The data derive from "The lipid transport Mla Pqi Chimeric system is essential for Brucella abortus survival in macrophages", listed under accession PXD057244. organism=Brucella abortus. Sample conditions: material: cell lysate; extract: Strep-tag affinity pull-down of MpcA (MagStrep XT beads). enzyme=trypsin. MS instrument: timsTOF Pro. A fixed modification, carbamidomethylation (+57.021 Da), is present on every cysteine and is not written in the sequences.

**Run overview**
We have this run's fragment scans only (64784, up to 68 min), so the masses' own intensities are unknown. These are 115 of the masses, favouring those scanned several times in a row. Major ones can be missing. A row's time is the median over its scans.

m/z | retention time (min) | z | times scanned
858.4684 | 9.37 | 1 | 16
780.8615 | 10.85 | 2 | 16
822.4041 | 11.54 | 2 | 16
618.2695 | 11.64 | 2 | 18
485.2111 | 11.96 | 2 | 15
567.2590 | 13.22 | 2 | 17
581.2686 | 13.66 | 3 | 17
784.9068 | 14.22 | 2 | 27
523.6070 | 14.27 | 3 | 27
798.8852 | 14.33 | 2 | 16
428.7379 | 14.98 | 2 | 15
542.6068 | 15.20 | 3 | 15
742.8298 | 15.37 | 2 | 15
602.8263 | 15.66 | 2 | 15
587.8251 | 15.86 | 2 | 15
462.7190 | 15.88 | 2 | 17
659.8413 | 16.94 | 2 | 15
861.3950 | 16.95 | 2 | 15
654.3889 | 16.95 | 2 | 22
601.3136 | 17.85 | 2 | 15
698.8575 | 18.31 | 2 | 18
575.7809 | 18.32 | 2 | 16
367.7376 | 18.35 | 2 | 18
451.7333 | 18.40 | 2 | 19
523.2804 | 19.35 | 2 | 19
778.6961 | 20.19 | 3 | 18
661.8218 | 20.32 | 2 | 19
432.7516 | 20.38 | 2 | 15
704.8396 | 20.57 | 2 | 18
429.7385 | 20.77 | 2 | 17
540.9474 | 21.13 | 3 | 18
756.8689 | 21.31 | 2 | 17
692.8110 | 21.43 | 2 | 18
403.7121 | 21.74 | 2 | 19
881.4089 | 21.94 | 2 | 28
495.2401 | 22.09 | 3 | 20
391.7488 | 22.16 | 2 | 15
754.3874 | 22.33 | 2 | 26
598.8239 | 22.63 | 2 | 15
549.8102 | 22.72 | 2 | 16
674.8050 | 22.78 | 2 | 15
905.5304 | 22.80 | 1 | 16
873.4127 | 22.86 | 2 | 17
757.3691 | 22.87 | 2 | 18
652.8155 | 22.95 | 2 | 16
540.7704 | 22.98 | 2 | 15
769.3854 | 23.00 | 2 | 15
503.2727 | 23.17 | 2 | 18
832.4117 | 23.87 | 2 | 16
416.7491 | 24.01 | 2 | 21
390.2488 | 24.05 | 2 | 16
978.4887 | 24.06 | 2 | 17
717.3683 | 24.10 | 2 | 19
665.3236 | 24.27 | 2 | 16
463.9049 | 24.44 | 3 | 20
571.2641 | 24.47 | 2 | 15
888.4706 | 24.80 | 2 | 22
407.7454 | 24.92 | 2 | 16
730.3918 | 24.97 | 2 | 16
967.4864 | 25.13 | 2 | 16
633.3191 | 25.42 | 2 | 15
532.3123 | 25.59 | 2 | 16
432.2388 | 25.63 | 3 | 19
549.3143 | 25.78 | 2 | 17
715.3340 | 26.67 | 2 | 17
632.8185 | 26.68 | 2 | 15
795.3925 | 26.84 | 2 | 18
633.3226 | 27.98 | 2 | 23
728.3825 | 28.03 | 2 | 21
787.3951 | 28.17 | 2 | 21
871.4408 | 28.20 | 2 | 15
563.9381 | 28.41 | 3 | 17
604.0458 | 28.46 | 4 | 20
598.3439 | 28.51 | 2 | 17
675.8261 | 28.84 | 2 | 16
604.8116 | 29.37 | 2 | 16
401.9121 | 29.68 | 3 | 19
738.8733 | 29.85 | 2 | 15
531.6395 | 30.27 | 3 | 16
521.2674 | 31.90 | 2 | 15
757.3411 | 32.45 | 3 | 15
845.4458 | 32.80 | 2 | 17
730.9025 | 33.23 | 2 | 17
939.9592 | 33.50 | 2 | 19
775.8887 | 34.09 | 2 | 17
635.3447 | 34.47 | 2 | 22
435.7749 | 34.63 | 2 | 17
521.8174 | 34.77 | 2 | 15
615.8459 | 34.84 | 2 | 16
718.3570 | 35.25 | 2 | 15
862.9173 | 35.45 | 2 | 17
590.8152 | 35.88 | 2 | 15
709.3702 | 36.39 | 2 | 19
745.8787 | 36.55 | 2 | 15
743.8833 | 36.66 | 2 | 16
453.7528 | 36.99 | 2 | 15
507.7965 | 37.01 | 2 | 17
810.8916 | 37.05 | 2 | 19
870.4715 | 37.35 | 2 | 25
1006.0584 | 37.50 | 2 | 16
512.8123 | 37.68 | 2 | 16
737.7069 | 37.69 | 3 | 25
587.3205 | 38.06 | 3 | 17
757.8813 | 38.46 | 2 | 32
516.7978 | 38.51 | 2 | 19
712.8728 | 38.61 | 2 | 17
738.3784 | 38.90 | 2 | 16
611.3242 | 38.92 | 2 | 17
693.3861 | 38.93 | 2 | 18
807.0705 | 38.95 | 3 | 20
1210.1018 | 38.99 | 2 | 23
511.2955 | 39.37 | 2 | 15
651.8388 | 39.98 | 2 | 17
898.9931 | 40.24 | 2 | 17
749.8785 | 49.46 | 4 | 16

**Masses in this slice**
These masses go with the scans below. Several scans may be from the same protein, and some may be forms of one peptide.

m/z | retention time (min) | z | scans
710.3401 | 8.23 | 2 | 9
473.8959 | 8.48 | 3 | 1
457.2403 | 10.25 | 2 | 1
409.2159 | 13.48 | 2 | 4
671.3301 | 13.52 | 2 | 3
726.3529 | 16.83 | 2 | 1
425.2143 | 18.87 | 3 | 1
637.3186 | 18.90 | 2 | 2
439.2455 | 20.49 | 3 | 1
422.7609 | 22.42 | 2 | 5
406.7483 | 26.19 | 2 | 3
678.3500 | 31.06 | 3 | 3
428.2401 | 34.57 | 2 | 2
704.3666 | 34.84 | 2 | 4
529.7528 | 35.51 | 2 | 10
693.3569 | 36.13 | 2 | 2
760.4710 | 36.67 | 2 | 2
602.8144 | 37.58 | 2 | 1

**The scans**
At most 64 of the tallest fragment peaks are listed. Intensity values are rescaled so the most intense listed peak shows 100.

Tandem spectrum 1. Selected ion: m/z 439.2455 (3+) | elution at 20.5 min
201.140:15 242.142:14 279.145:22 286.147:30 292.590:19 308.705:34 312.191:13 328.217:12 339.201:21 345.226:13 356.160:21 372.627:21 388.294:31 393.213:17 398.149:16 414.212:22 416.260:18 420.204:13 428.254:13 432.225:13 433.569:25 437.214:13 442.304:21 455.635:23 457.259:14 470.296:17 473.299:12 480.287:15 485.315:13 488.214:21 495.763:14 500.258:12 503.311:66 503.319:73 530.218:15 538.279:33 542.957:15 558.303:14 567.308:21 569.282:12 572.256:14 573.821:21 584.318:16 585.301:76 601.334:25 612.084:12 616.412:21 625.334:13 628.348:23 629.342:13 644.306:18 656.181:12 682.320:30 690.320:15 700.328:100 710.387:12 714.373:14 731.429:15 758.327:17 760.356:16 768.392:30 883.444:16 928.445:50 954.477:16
Call: GLREEDLDKLK
Match confidence: 90%
Close rivals: none close
Peak labels:
388.294 → y3
503.319 → y4
616.412 → y5
308.705 → y5++
731.429 → y6
585.301 → b5
700.328 → b6
928.445 → b8
485.315 → y4-H2O
682.320 → b6-H2O
433.569 → precursor-NH3+++
470.296 → internal LDKL

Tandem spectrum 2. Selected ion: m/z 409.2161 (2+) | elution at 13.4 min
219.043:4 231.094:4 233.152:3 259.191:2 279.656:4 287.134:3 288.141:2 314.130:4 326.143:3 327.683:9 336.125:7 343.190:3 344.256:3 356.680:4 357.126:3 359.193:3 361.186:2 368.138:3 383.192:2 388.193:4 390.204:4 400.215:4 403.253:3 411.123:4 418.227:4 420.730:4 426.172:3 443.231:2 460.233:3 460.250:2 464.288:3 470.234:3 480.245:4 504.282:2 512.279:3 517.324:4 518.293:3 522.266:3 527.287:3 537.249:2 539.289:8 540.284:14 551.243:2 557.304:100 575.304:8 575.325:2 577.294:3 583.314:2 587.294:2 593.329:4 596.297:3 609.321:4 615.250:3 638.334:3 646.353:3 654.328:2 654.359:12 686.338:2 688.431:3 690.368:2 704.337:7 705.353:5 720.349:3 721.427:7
Call: YPPVGER
Match confidence: 95%
Close rivals: none close
Peak labels:
361.186 → y3
460.250 → y4
557.304 → y5
654.359 → y6
327.683 → y6++
287.134 → y2-NH3
539.289 → y5-H2O
540.284 → y5-NH3
383.192 → internal PVGE
480.245 → internal PPVGE

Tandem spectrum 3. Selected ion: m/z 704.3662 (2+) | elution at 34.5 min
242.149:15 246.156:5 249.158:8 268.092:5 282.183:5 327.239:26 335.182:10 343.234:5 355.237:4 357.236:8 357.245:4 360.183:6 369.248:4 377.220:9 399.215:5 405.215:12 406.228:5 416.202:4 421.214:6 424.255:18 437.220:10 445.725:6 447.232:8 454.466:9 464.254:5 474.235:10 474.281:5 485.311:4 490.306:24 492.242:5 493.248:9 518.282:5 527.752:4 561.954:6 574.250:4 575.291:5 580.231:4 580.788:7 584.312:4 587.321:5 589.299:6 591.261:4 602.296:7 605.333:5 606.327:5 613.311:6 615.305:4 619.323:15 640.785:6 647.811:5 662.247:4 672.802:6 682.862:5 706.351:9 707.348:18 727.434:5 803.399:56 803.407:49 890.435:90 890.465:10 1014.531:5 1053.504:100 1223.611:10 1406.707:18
Call: IAGIYSPSPEFAR
Match confidence: 99%
Close rivals: none close
Peak labels:
246.156 → y2
619.323 → y5
706.351 → y6
803.407 → y7
890.435 → y8
445.725 → y8++
1053.504 → y9
1223.611 → y11
242.149 → b3
355.237 → b4
605.333 → b6
602.296 → y5-NH3
575.291 → y10-NH3++
587.321 → b6-H2O
327.239 → a4
405.215 → internal AGIY

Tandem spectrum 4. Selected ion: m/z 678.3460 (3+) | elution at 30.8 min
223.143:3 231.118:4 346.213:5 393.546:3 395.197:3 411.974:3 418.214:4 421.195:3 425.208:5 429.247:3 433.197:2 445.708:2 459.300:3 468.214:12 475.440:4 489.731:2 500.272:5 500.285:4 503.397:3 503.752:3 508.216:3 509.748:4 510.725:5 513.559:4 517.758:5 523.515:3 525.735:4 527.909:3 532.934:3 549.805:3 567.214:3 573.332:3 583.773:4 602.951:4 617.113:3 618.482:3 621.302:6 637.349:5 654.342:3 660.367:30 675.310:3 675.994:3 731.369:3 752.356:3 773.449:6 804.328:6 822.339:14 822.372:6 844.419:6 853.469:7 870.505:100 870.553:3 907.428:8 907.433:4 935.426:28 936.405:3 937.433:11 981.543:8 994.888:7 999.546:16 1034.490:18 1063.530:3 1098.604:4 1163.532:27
Call: EANPHSDAIVEPISNIAQK
Match confidence: 99%
Close rivals: none close
Peak labels:
346.213 → y3
459.300 → y4
573.332 → y5
660.367 → y6
773.449 → y7
870.505 → y8
999.546 → y9
500.272 → y9++
1098.604 → y10
549.805 → y10++
822.339 → b8
935.426 → b9
468.214 → b9++
1034.490 → b10
1163.532 → b11
844.419 → b16++
853.469 → y8-NH3
981.543 → y9-H2O
804.328 → b8-H2O
907.428 → a9
508.216 → internal PHSDA
621.302 → internal PHSDAI

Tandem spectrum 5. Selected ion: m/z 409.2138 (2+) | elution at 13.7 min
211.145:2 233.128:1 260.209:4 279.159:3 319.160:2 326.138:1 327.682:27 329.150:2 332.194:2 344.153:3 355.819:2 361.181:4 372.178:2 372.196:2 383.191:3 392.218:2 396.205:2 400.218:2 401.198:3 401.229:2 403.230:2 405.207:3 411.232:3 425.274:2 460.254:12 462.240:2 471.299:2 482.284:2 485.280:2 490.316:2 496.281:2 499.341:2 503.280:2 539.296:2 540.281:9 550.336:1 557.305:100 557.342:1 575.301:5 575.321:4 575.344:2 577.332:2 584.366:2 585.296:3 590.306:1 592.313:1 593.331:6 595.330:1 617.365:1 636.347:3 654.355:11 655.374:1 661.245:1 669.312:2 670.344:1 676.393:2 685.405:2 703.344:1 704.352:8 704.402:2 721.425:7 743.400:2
Same precursor as scan 2 and at about the same time. Recurring here: that scan's y3, y4, y5, y6 and y6++.
Call: YPPVGER
Match confidence: 98%
Close rivals: none close
Peak labels:
361.181 → y3
460.254 → y4
557.305 → y5
279.159 → y5++
654.355 → y6
327.682 → y6++
344.153 → y3-NH3
539.296 → y5-H2O
540.281 → y5-NH3
636.347 → y6-H2O
233.128 → a2
383.191 → internal PVGE

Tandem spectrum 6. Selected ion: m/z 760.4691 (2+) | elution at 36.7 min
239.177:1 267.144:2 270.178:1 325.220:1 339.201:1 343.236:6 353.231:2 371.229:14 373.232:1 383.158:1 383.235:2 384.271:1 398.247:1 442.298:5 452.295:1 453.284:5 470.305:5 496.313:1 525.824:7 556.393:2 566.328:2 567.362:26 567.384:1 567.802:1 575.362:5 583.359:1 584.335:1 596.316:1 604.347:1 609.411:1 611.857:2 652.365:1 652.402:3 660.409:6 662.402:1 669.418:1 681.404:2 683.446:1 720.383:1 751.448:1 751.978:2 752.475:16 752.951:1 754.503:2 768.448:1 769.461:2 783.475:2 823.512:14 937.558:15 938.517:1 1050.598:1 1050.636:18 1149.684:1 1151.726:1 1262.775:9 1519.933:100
Call: SLGLVLNAGKPPVVR
Match confidence: 99%
Close rivals: none close
Peak labels:
567.362 → y5
752.475 → y7
823.512 → y8
937.558 → y9
575.362 → y11++
1262.775 → y12
660.409 → y13++
371.229 → b4
470.305 → b5
768.448 → b8
1050.636 → b11
525.824 → b11++
453.284 → y4-NH3
452.295 → b5-H2O
751.448 → b8-NH3
343.236 → a4
1519.933 → precursor

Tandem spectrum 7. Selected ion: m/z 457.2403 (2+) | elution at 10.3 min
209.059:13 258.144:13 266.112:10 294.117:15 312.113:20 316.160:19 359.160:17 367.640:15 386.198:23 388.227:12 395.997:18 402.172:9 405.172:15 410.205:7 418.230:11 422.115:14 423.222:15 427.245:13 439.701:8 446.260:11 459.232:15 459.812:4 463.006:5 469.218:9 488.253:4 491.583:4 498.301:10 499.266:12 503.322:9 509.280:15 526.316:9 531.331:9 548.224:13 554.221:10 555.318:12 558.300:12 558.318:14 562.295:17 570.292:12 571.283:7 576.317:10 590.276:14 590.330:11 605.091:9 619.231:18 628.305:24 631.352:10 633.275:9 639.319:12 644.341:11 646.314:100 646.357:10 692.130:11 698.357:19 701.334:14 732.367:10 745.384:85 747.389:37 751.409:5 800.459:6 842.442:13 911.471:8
Call: APVEEAAAR
Match confidence: 85%
Close rivals: other (prob. 15%)
Peak labels:
388.227 → y4
646.314 → y6
745.384 → y7
842.442 → y8
499.266 → y5-H2O
628.305 → y6-H2O

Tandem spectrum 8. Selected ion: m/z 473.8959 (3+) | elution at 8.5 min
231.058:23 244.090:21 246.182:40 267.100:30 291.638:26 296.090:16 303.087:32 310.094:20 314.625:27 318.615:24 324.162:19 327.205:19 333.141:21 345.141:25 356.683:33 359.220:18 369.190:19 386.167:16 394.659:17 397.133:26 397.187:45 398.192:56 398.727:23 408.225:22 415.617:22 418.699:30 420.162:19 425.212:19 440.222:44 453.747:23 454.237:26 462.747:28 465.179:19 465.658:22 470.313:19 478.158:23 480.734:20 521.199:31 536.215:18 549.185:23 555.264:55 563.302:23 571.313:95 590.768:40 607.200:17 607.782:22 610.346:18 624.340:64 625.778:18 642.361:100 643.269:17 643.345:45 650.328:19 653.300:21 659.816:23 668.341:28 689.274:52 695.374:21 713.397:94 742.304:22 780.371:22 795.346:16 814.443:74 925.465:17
Call: TSSSDQTAATSHVK
Match confidence: 90%
Close rivals: none close
Peak labels:
246.182 → y2
642.361 → y6
713.397 → y7
814.443 → y8
659.816 → y13++
624.340 → y6-H2O
462.747 → y9-H2O++
607.782 → y12-NH3++
345.141 → b4-H2O
689.274 → b7-H2O
397.187 → internal ATSH
425.212 → internal TSHV

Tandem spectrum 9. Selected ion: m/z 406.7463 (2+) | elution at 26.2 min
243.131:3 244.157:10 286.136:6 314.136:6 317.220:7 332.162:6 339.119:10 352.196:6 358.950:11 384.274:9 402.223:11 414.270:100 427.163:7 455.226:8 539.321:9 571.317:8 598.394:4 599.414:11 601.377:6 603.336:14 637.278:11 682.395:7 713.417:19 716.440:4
Call: VDAIPGIK
Match confidence: 99%
Close rivals: none close
Peak labels:
317.220 → y3
414.270 → y4
598.394 → y6
713.417 → y7
286.136 → b3

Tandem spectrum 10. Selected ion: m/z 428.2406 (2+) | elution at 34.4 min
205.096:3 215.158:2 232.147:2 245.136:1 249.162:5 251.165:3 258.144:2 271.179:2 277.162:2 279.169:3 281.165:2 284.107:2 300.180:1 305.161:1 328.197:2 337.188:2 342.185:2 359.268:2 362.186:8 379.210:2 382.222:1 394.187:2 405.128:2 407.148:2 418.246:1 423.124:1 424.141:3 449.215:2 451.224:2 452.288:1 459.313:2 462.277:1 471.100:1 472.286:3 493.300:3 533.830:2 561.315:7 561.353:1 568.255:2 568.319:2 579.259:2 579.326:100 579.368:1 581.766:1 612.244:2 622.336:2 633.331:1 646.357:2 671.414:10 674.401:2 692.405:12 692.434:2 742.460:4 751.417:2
Call: YISLGFR
Match confidence: 90%
Close rivals: none close
Peak labels:
379.210 → y3
579.326 → y5
692.405 → y6
305.161 → y2-NH3
362.186 → y3-NH3
561.315 → y5-H2O
281.165 → y5-H2O++
674.401 → y6-H2O
249.162 → a2
205.096 → internal GF
258.144 → internal SLG

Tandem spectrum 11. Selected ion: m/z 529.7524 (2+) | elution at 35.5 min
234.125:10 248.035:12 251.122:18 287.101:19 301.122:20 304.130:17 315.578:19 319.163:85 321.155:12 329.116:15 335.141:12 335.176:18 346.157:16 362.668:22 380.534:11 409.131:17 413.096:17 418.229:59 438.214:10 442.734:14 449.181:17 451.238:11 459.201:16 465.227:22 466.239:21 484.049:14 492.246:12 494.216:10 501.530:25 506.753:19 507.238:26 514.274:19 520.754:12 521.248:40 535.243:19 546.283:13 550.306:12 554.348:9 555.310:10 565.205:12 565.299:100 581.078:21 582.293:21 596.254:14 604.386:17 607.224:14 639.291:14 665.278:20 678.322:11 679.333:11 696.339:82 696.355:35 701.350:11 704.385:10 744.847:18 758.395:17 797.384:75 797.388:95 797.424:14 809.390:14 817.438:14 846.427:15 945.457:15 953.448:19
Call: unknown

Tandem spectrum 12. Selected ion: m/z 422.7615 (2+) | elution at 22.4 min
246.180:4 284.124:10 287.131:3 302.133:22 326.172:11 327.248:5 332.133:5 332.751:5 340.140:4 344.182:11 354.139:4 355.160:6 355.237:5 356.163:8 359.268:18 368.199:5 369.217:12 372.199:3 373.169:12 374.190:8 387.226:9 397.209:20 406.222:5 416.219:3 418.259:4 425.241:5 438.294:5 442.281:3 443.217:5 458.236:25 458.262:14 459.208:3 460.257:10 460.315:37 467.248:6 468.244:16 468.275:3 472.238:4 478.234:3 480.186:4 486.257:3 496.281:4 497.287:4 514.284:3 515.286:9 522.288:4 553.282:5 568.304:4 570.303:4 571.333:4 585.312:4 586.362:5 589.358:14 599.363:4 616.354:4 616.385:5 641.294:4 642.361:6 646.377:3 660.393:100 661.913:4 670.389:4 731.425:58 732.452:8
Call: LAAETLVK
Match confidence: 99%
Close rivals: none close
Peak labels:
246.180 → y2
359.268 → y3
460.315 → y4
589.358 → y5
660.393 → y6
731.425 → y7
486.257 → b5
468.244 → b5-H2O
458.262 → a5
284.124 → internal AET-H2O
302.133 → internal AET
326.172 → internal ETL-H2O
344.182 → internal ETL

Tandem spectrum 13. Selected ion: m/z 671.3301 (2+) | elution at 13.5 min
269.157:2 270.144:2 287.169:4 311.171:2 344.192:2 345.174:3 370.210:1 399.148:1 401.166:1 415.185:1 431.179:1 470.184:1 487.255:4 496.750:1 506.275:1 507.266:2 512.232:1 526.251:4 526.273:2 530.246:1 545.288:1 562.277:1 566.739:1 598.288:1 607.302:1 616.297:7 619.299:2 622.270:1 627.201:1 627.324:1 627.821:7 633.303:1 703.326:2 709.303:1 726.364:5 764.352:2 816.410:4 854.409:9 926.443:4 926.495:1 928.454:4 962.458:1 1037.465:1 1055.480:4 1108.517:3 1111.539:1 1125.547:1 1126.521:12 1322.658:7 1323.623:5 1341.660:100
Call: unassigned
Some peaks fit a peptide that may have been co-isolated: SKAEAESLYQSK [z=2] - b3 287.169, b6 616.297, b7 703.326, b8 816.410, y10 1125.547

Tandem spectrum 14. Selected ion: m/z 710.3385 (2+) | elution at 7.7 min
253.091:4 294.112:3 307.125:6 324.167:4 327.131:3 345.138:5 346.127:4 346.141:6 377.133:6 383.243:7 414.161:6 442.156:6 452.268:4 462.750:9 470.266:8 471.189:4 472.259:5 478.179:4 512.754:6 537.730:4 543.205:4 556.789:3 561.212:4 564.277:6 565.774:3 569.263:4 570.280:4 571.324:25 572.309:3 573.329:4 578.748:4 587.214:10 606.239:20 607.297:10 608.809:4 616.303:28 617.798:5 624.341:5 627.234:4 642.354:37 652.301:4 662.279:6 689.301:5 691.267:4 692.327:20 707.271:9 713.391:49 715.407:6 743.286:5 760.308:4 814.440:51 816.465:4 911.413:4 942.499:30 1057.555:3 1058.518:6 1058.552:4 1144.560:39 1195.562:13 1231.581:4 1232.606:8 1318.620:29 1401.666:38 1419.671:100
The same neutral mass as scan 8, at another charge. Shared peaks include scan 8's y6, y7 and y8.
Call: TSSSDQTAATSHVK
Match confidence: 99%
Close rivals: none close
Peak labels:
383.243 → y3
470.266 → y4
571.324 → y5
642.354 → y6
713.391 → y7
814.440 → y8
942.499 → y9
1144.560 → y11
1231.581 → y12
616.303 → y12++
1318.620 → y13
478.179 → b5
606.239 → b6
707.271 → b7
452.268 → y4-H2O
624.341 → y6-H2O
462.750 → y9-H2O++
564.277 → y11-NH3++
607.297 → y12-H2O++
345.138 → b4-H2O
760.308 → b8-H2O
578.748 → b12-H2O++
1419.671 → precursor
324.167 → internal SHV
377.133 → internal SSSD

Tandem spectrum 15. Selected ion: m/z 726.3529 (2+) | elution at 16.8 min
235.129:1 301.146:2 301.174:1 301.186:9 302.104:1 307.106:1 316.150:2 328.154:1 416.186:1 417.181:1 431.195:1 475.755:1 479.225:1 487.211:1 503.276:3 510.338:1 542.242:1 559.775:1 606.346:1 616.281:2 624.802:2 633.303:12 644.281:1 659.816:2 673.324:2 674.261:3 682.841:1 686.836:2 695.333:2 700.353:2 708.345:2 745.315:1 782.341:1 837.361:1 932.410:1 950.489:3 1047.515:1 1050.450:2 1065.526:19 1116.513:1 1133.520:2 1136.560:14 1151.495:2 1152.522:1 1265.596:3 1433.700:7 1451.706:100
Call: not identified

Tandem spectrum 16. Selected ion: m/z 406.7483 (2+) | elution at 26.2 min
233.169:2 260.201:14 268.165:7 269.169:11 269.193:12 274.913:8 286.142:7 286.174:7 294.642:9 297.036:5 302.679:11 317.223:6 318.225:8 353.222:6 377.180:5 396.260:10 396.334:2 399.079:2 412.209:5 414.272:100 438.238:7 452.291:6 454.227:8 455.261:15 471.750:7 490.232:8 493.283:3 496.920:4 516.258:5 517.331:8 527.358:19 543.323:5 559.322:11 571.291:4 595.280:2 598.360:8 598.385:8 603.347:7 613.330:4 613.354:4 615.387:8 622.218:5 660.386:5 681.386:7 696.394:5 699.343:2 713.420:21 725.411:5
Same precursor as scan 9 and at about the same time. The peaks in common include that scan's b3, y3, y4, y6 and y7.
Call: VDAIPGIK
Match confidence: 99%
Close rivals: none close
Peak labels:
260.201 → y2
317.223 → y3
414.272 → y4
527.358 → y5
598.385 → y6
713.420 → y7
286.142 → b3
396.260 → y4-H2O
696.394 → y7-NH3
268.165 → internal IPG

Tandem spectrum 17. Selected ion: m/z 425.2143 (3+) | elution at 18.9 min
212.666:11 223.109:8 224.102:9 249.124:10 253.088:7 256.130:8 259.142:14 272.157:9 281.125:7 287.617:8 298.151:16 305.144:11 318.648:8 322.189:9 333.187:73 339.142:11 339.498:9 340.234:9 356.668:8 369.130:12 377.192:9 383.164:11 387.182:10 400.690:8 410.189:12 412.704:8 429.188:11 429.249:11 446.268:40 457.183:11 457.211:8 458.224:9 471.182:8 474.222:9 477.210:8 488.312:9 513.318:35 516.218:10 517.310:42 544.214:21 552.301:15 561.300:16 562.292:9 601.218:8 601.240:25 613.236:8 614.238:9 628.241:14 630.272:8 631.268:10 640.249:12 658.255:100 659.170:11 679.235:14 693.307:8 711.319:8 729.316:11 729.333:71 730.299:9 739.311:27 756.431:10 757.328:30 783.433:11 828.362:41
Call: GFDHSGGVAIGTR
Match confidence: 99%
Close rivals: none close
Peak labels:
333.187 → y3
446.268 → y4
517.310 → y5
457.183 → b4
544.214 → b5
601.240 → b6
658.255 → b7
757.328 → b8
828.362 → b9
259.142 → y2-NH3
429.249 → y4-NH3
640.249 → b7-H2O
739.311 → b8-H2O
429.188 → a4
516.218 → a5
729.333 → a8
339.142 → internal HSGG

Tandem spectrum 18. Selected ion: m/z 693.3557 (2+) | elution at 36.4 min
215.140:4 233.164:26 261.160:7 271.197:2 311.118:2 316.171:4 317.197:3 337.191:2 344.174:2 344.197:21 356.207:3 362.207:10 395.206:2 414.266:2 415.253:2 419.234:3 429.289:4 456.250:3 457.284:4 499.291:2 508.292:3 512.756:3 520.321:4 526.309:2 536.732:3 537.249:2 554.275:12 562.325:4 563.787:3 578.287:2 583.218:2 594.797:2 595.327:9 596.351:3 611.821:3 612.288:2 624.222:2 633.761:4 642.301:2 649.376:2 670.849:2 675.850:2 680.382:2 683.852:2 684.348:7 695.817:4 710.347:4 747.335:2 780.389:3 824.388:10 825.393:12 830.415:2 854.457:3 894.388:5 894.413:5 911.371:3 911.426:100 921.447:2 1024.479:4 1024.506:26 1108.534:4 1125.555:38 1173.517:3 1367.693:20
Call: FLTISNDSGYIR
Match confidence: 99%
Close rivals: none close
Peak labels:
508.292 → y4
595.327 → y5
710.347 → y6
824.388 → y7
911.426 → y8
1024.506 → y9
512.756 → y9++
1125.555 → y10
261.160 → b2
362.207 → b3
562.325 → b5
578.287 → y5-NH3
894.388 → y8-NH3
1108.534 → y10-NH3
554.275 → y10-H2O++
344.197 → b3-H2O
457.284 → b4-H2O
233.164 → a2
684.348 → precursor-H2O++
215.140 → internal LT
415.253 → internal LTIS

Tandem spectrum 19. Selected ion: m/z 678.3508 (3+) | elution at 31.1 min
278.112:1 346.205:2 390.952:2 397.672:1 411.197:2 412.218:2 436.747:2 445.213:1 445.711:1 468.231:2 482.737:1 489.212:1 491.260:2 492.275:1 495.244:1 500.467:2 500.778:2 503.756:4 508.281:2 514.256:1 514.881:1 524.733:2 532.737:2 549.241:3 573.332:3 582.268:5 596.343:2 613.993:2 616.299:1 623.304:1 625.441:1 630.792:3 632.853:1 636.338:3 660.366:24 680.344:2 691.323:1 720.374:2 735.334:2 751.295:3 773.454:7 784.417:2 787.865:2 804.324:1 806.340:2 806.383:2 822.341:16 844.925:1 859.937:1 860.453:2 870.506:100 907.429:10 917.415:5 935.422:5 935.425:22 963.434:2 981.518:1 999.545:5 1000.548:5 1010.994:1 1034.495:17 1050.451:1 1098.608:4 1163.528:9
Same precursor as scan 4 and at about the same time. The peaks in common include scan 4's b11, y3, y5, y6, y7, y8, y9 and y10.
Call: EANPHSDAIVEPISNIAQK
Match confidence: 99%
Close rivals: none close
Peak labels:
346.205 → y3
573.332 → y5
660.366 → y6
773.454 → y7
870.506 → y8
999.545 → y9
1098.608 → y10
549.241 → b5
751.295 → b7
822.341 → b8
935.422 → b9
1034.495 → b10
1163.528 → b11
582.268 → b11++
630.792 → b12++
787.865 → b15++
981.518 → y9-H2O
804.324 → b8-H2O
917.415 → b9-H2O
907.429 → a9
412.218 → internal PISN
596.343 → internal PISNIA
1000.548 → y9 M+1

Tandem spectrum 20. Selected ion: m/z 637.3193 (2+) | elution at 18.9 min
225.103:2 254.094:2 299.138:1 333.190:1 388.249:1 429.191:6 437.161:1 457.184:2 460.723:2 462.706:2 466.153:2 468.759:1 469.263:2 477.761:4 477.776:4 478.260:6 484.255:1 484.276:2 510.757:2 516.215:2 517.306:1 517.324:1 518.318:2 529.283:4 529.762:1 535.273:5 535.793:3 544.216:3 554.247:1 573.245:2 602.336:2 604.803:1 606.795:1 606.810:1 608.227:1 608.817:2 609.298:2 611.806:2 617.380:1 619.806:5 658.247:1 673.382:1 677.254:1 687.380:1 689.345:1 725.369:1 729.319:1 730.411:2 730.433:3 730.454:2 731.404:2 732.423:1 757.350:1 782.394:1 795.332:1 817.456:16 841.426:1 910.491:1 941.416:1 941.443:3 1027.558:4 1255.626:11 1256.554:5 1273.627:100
The same neutral mass as scan 17, at another charge and at about the same time. Recurring here: scan 17's b4, b5, b7, y3 and y5.
Call: GFDHSGGVAIGTR
Match confidence: 99%
Close rivals: none close
Peak labels:
333.190 → y3
517.306 → y5
730.411 → y8
817.456 → y9
477.761 → y10++
535.273 → y11++
608.817 → y12++
457.184 → b4
544.216 → b5
658.247 → b7
941.443 → b10
468.759 → y10-H2O++
429.191 → a4
1273.627 → precursor

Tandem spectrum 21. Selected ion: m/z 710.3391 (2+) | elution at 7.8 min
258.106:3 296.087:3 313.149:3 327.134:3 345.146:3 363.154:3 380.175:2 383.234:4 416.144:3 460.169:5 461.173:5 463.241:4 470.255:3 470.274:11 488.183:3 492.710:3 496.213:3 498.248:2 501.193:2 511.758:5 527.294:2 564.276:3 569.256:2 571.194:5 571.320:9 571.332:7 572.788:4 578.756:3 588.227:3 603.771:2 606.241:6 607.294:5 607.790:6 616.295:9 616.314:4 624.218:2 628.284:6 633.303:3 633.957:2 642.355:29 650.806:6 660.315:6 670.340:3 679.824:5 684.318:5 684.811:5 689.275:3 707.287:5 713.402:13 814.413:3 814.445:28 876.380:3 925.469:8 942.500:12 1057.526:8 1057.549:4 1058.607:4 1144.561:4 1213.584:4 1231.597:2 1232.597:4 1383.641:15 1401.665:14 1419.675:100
Same precursor as scan 14 and at about the same time. Recurring here: scan 14's y5, y6, y7, y8, y9, y11, y12 and y12++.
Call: TSSSDQTAATSHVK
Match confidence: 99%
Close rivals: none close
Peak labels:
383.234 → y3
470.274 → y4
571.320 → y5
642.355 → y6
713.402 → y7
814.445 → y8
942.500 → y9
1057.526 → y10
1144.561 → y11
572.788 → y11++
1231.597 → y12
616.295 → y12++
363.154 → b4
606.241 → b6
707.287 → b7
925.469 → y9-NH3
463.241 → y9-NH3++
564.276 → y11-NH3++
1213.584 → y12-H2O
607.294 → y12-H2O++
607.790 → y12-NH3++
650.806 → y13-H2O++
258.106 → b3-H2O
345.146 → b4-H2O
460.169 → b5-H2O
588.227 → b6-H2O
689.275 → b7-H2O
578.756 → b12-H2O++
628.284 → b13-H2O++
1419.675 → precursor

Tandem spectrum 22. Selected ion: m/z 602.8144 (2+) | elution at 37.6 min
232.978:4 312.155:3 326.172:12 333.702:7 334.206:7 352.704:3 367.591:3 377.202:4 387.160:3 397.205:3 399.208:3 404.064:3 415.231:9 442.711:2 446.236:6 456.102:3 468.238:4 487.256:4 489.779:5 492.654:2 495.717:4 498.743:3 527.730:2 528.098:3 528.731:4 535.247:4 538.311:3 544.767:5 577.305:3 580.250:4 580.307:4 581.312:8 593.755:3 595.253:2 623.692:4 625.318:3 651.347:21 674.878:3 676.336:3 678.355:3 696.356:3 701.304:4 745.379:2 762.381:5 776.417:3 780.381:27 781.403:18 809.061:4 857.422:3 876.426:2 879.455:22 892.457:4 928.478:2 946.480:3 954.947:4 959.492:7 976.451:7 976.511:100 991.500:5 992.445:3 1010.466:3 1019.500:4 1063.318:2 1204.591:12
Call: LDPVEALRYE
Match confidence: 99%
Close rivals: none close
Peak labels:
580.307 → y4
651.347 → y5
780.381 → y6
879.455 → y7
976.511 → y8
326.172 → b3
625.318 → b6
762.381 → y6-H2O
959.492 → y8-NH3
312.155 → internal DPV
397.205 → internal PVEA

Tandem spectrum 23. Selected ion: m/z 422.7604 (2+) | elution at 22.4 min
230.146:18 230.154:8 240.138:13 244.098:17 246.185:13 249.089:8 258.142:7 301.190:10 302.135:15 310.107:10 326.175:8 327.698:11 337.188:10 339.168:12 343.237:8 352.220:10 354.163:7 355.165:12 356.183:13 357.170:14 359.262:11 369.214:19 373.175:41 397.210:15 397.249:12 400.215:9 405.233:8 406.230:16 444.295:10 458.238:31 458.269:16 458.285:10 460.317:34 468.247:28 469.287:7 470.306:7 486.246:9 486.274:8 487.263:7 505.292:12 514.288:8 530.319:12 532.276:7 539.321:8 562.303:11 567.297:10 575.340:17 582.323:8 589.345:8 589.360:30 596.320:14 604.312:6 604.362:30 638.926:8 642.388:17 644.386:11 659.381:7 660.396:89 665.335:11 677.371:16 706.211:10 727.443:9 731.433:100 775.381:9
Same precursor as scan 12 and at about the same time. Shared peaks include scan 12's b5, y2, y3, y4, y5, y6 and y7.
Call: LAAETLVK
Match confidence: 99%
Close rivals: none close
Peak labels:
246.185 → y2
359.262 → y3
460.317 → y4
589.360 → y5
660.396 → y6
731.433 → y7
486.246 → b5
642.388 → y6-H2O
468.247 → b5-H2O
302.135 → internal AET
373.175 → internal AAET

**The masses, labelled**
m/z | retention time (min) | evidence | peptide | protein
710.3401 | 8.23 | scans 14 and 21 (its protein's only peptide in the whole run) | TSSSDQTAATSHVK | Lipoprotein, hypothetical (Q57AB8) (rests on one peptide)
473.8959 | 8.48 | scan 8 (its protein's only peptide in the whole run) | TSSSDQTAATSHVK | Lipoprotein, hypothetical (Q57AB8) (rests on one peptide)
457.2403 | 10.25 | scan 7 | APVEEAAAR | ABC transporter, permease protein (Q57DT0)
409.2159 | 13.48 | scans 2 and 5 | YPPVGER | Hydroxyacid aldolase, hypothetical (Q57DR1)
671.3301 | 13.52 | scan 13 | not assigned | -
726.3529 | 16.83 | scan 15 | not assigned | -
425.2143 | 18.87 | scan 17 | GFDHSGGVAIGTR | ABC transporter, permease protein (Q57DT0)
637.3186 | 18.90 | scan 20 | GFDHSGGVAIGTR | ABC transporter, permease protein (Q57DT0)
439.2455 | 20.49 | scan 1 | GLREEDLDKLK | ABC transporter, permease protein (Q57DT0)
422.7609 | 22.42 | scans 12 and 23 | LAAETLVK | Hydroxyacid aldolase, hypothetical (Q57DR1)
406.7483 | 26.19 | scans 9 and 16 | VDAIPGIK | ABC transporter, permease protein (Q57DT0)
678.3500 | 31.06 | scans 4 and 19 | EANPHSDAIVEPISNIAQK | Hydroxyacid aldolase, hypothetical (Q57DR1)
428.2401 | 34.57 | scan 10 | YISLGFR | Hydroxyacid aldolase, hypothetical (Q57DR1)
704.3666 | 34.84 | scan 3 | IAGIYSPSPEFAR | Hydroxyacid aldolase, hypothetical (Q57DR1)
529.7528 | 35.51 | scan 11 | not assigned | -
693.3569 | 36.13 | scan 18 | FLTISNDSGYIR | Hydroxyacid aldolase, hypothetical (Q57DR1)
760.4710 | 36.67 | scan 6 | SLGLVLNAGKPPVVR | Hydroxyacid aldolase, hypothetical (Q57DR1)
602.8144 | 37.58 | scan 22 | LDPVEALRYE | ABC transporter, permease protein (Q57DT0)

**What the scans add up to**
- Scans 1, 7, 9, 16, 17, 20 and 22: 5 peptides of ABC transporter, permease protein (BruAb1_0837, Q57DT0). These scans cover residues 92-99, 125-135, 148-160, 247-255 and 413-422 of its 422 residues.
- Scans 2, 3, 4, 5, 6, 10, 12, 18, 19 and 23: 7 peptides of Hydroxyacid aldolase, hypothetical (BruAb1_0857, Q57DR1). These scans cover residues 56-70, 110-116, 186-204, 211-223 and 225-251 of its 255 residues.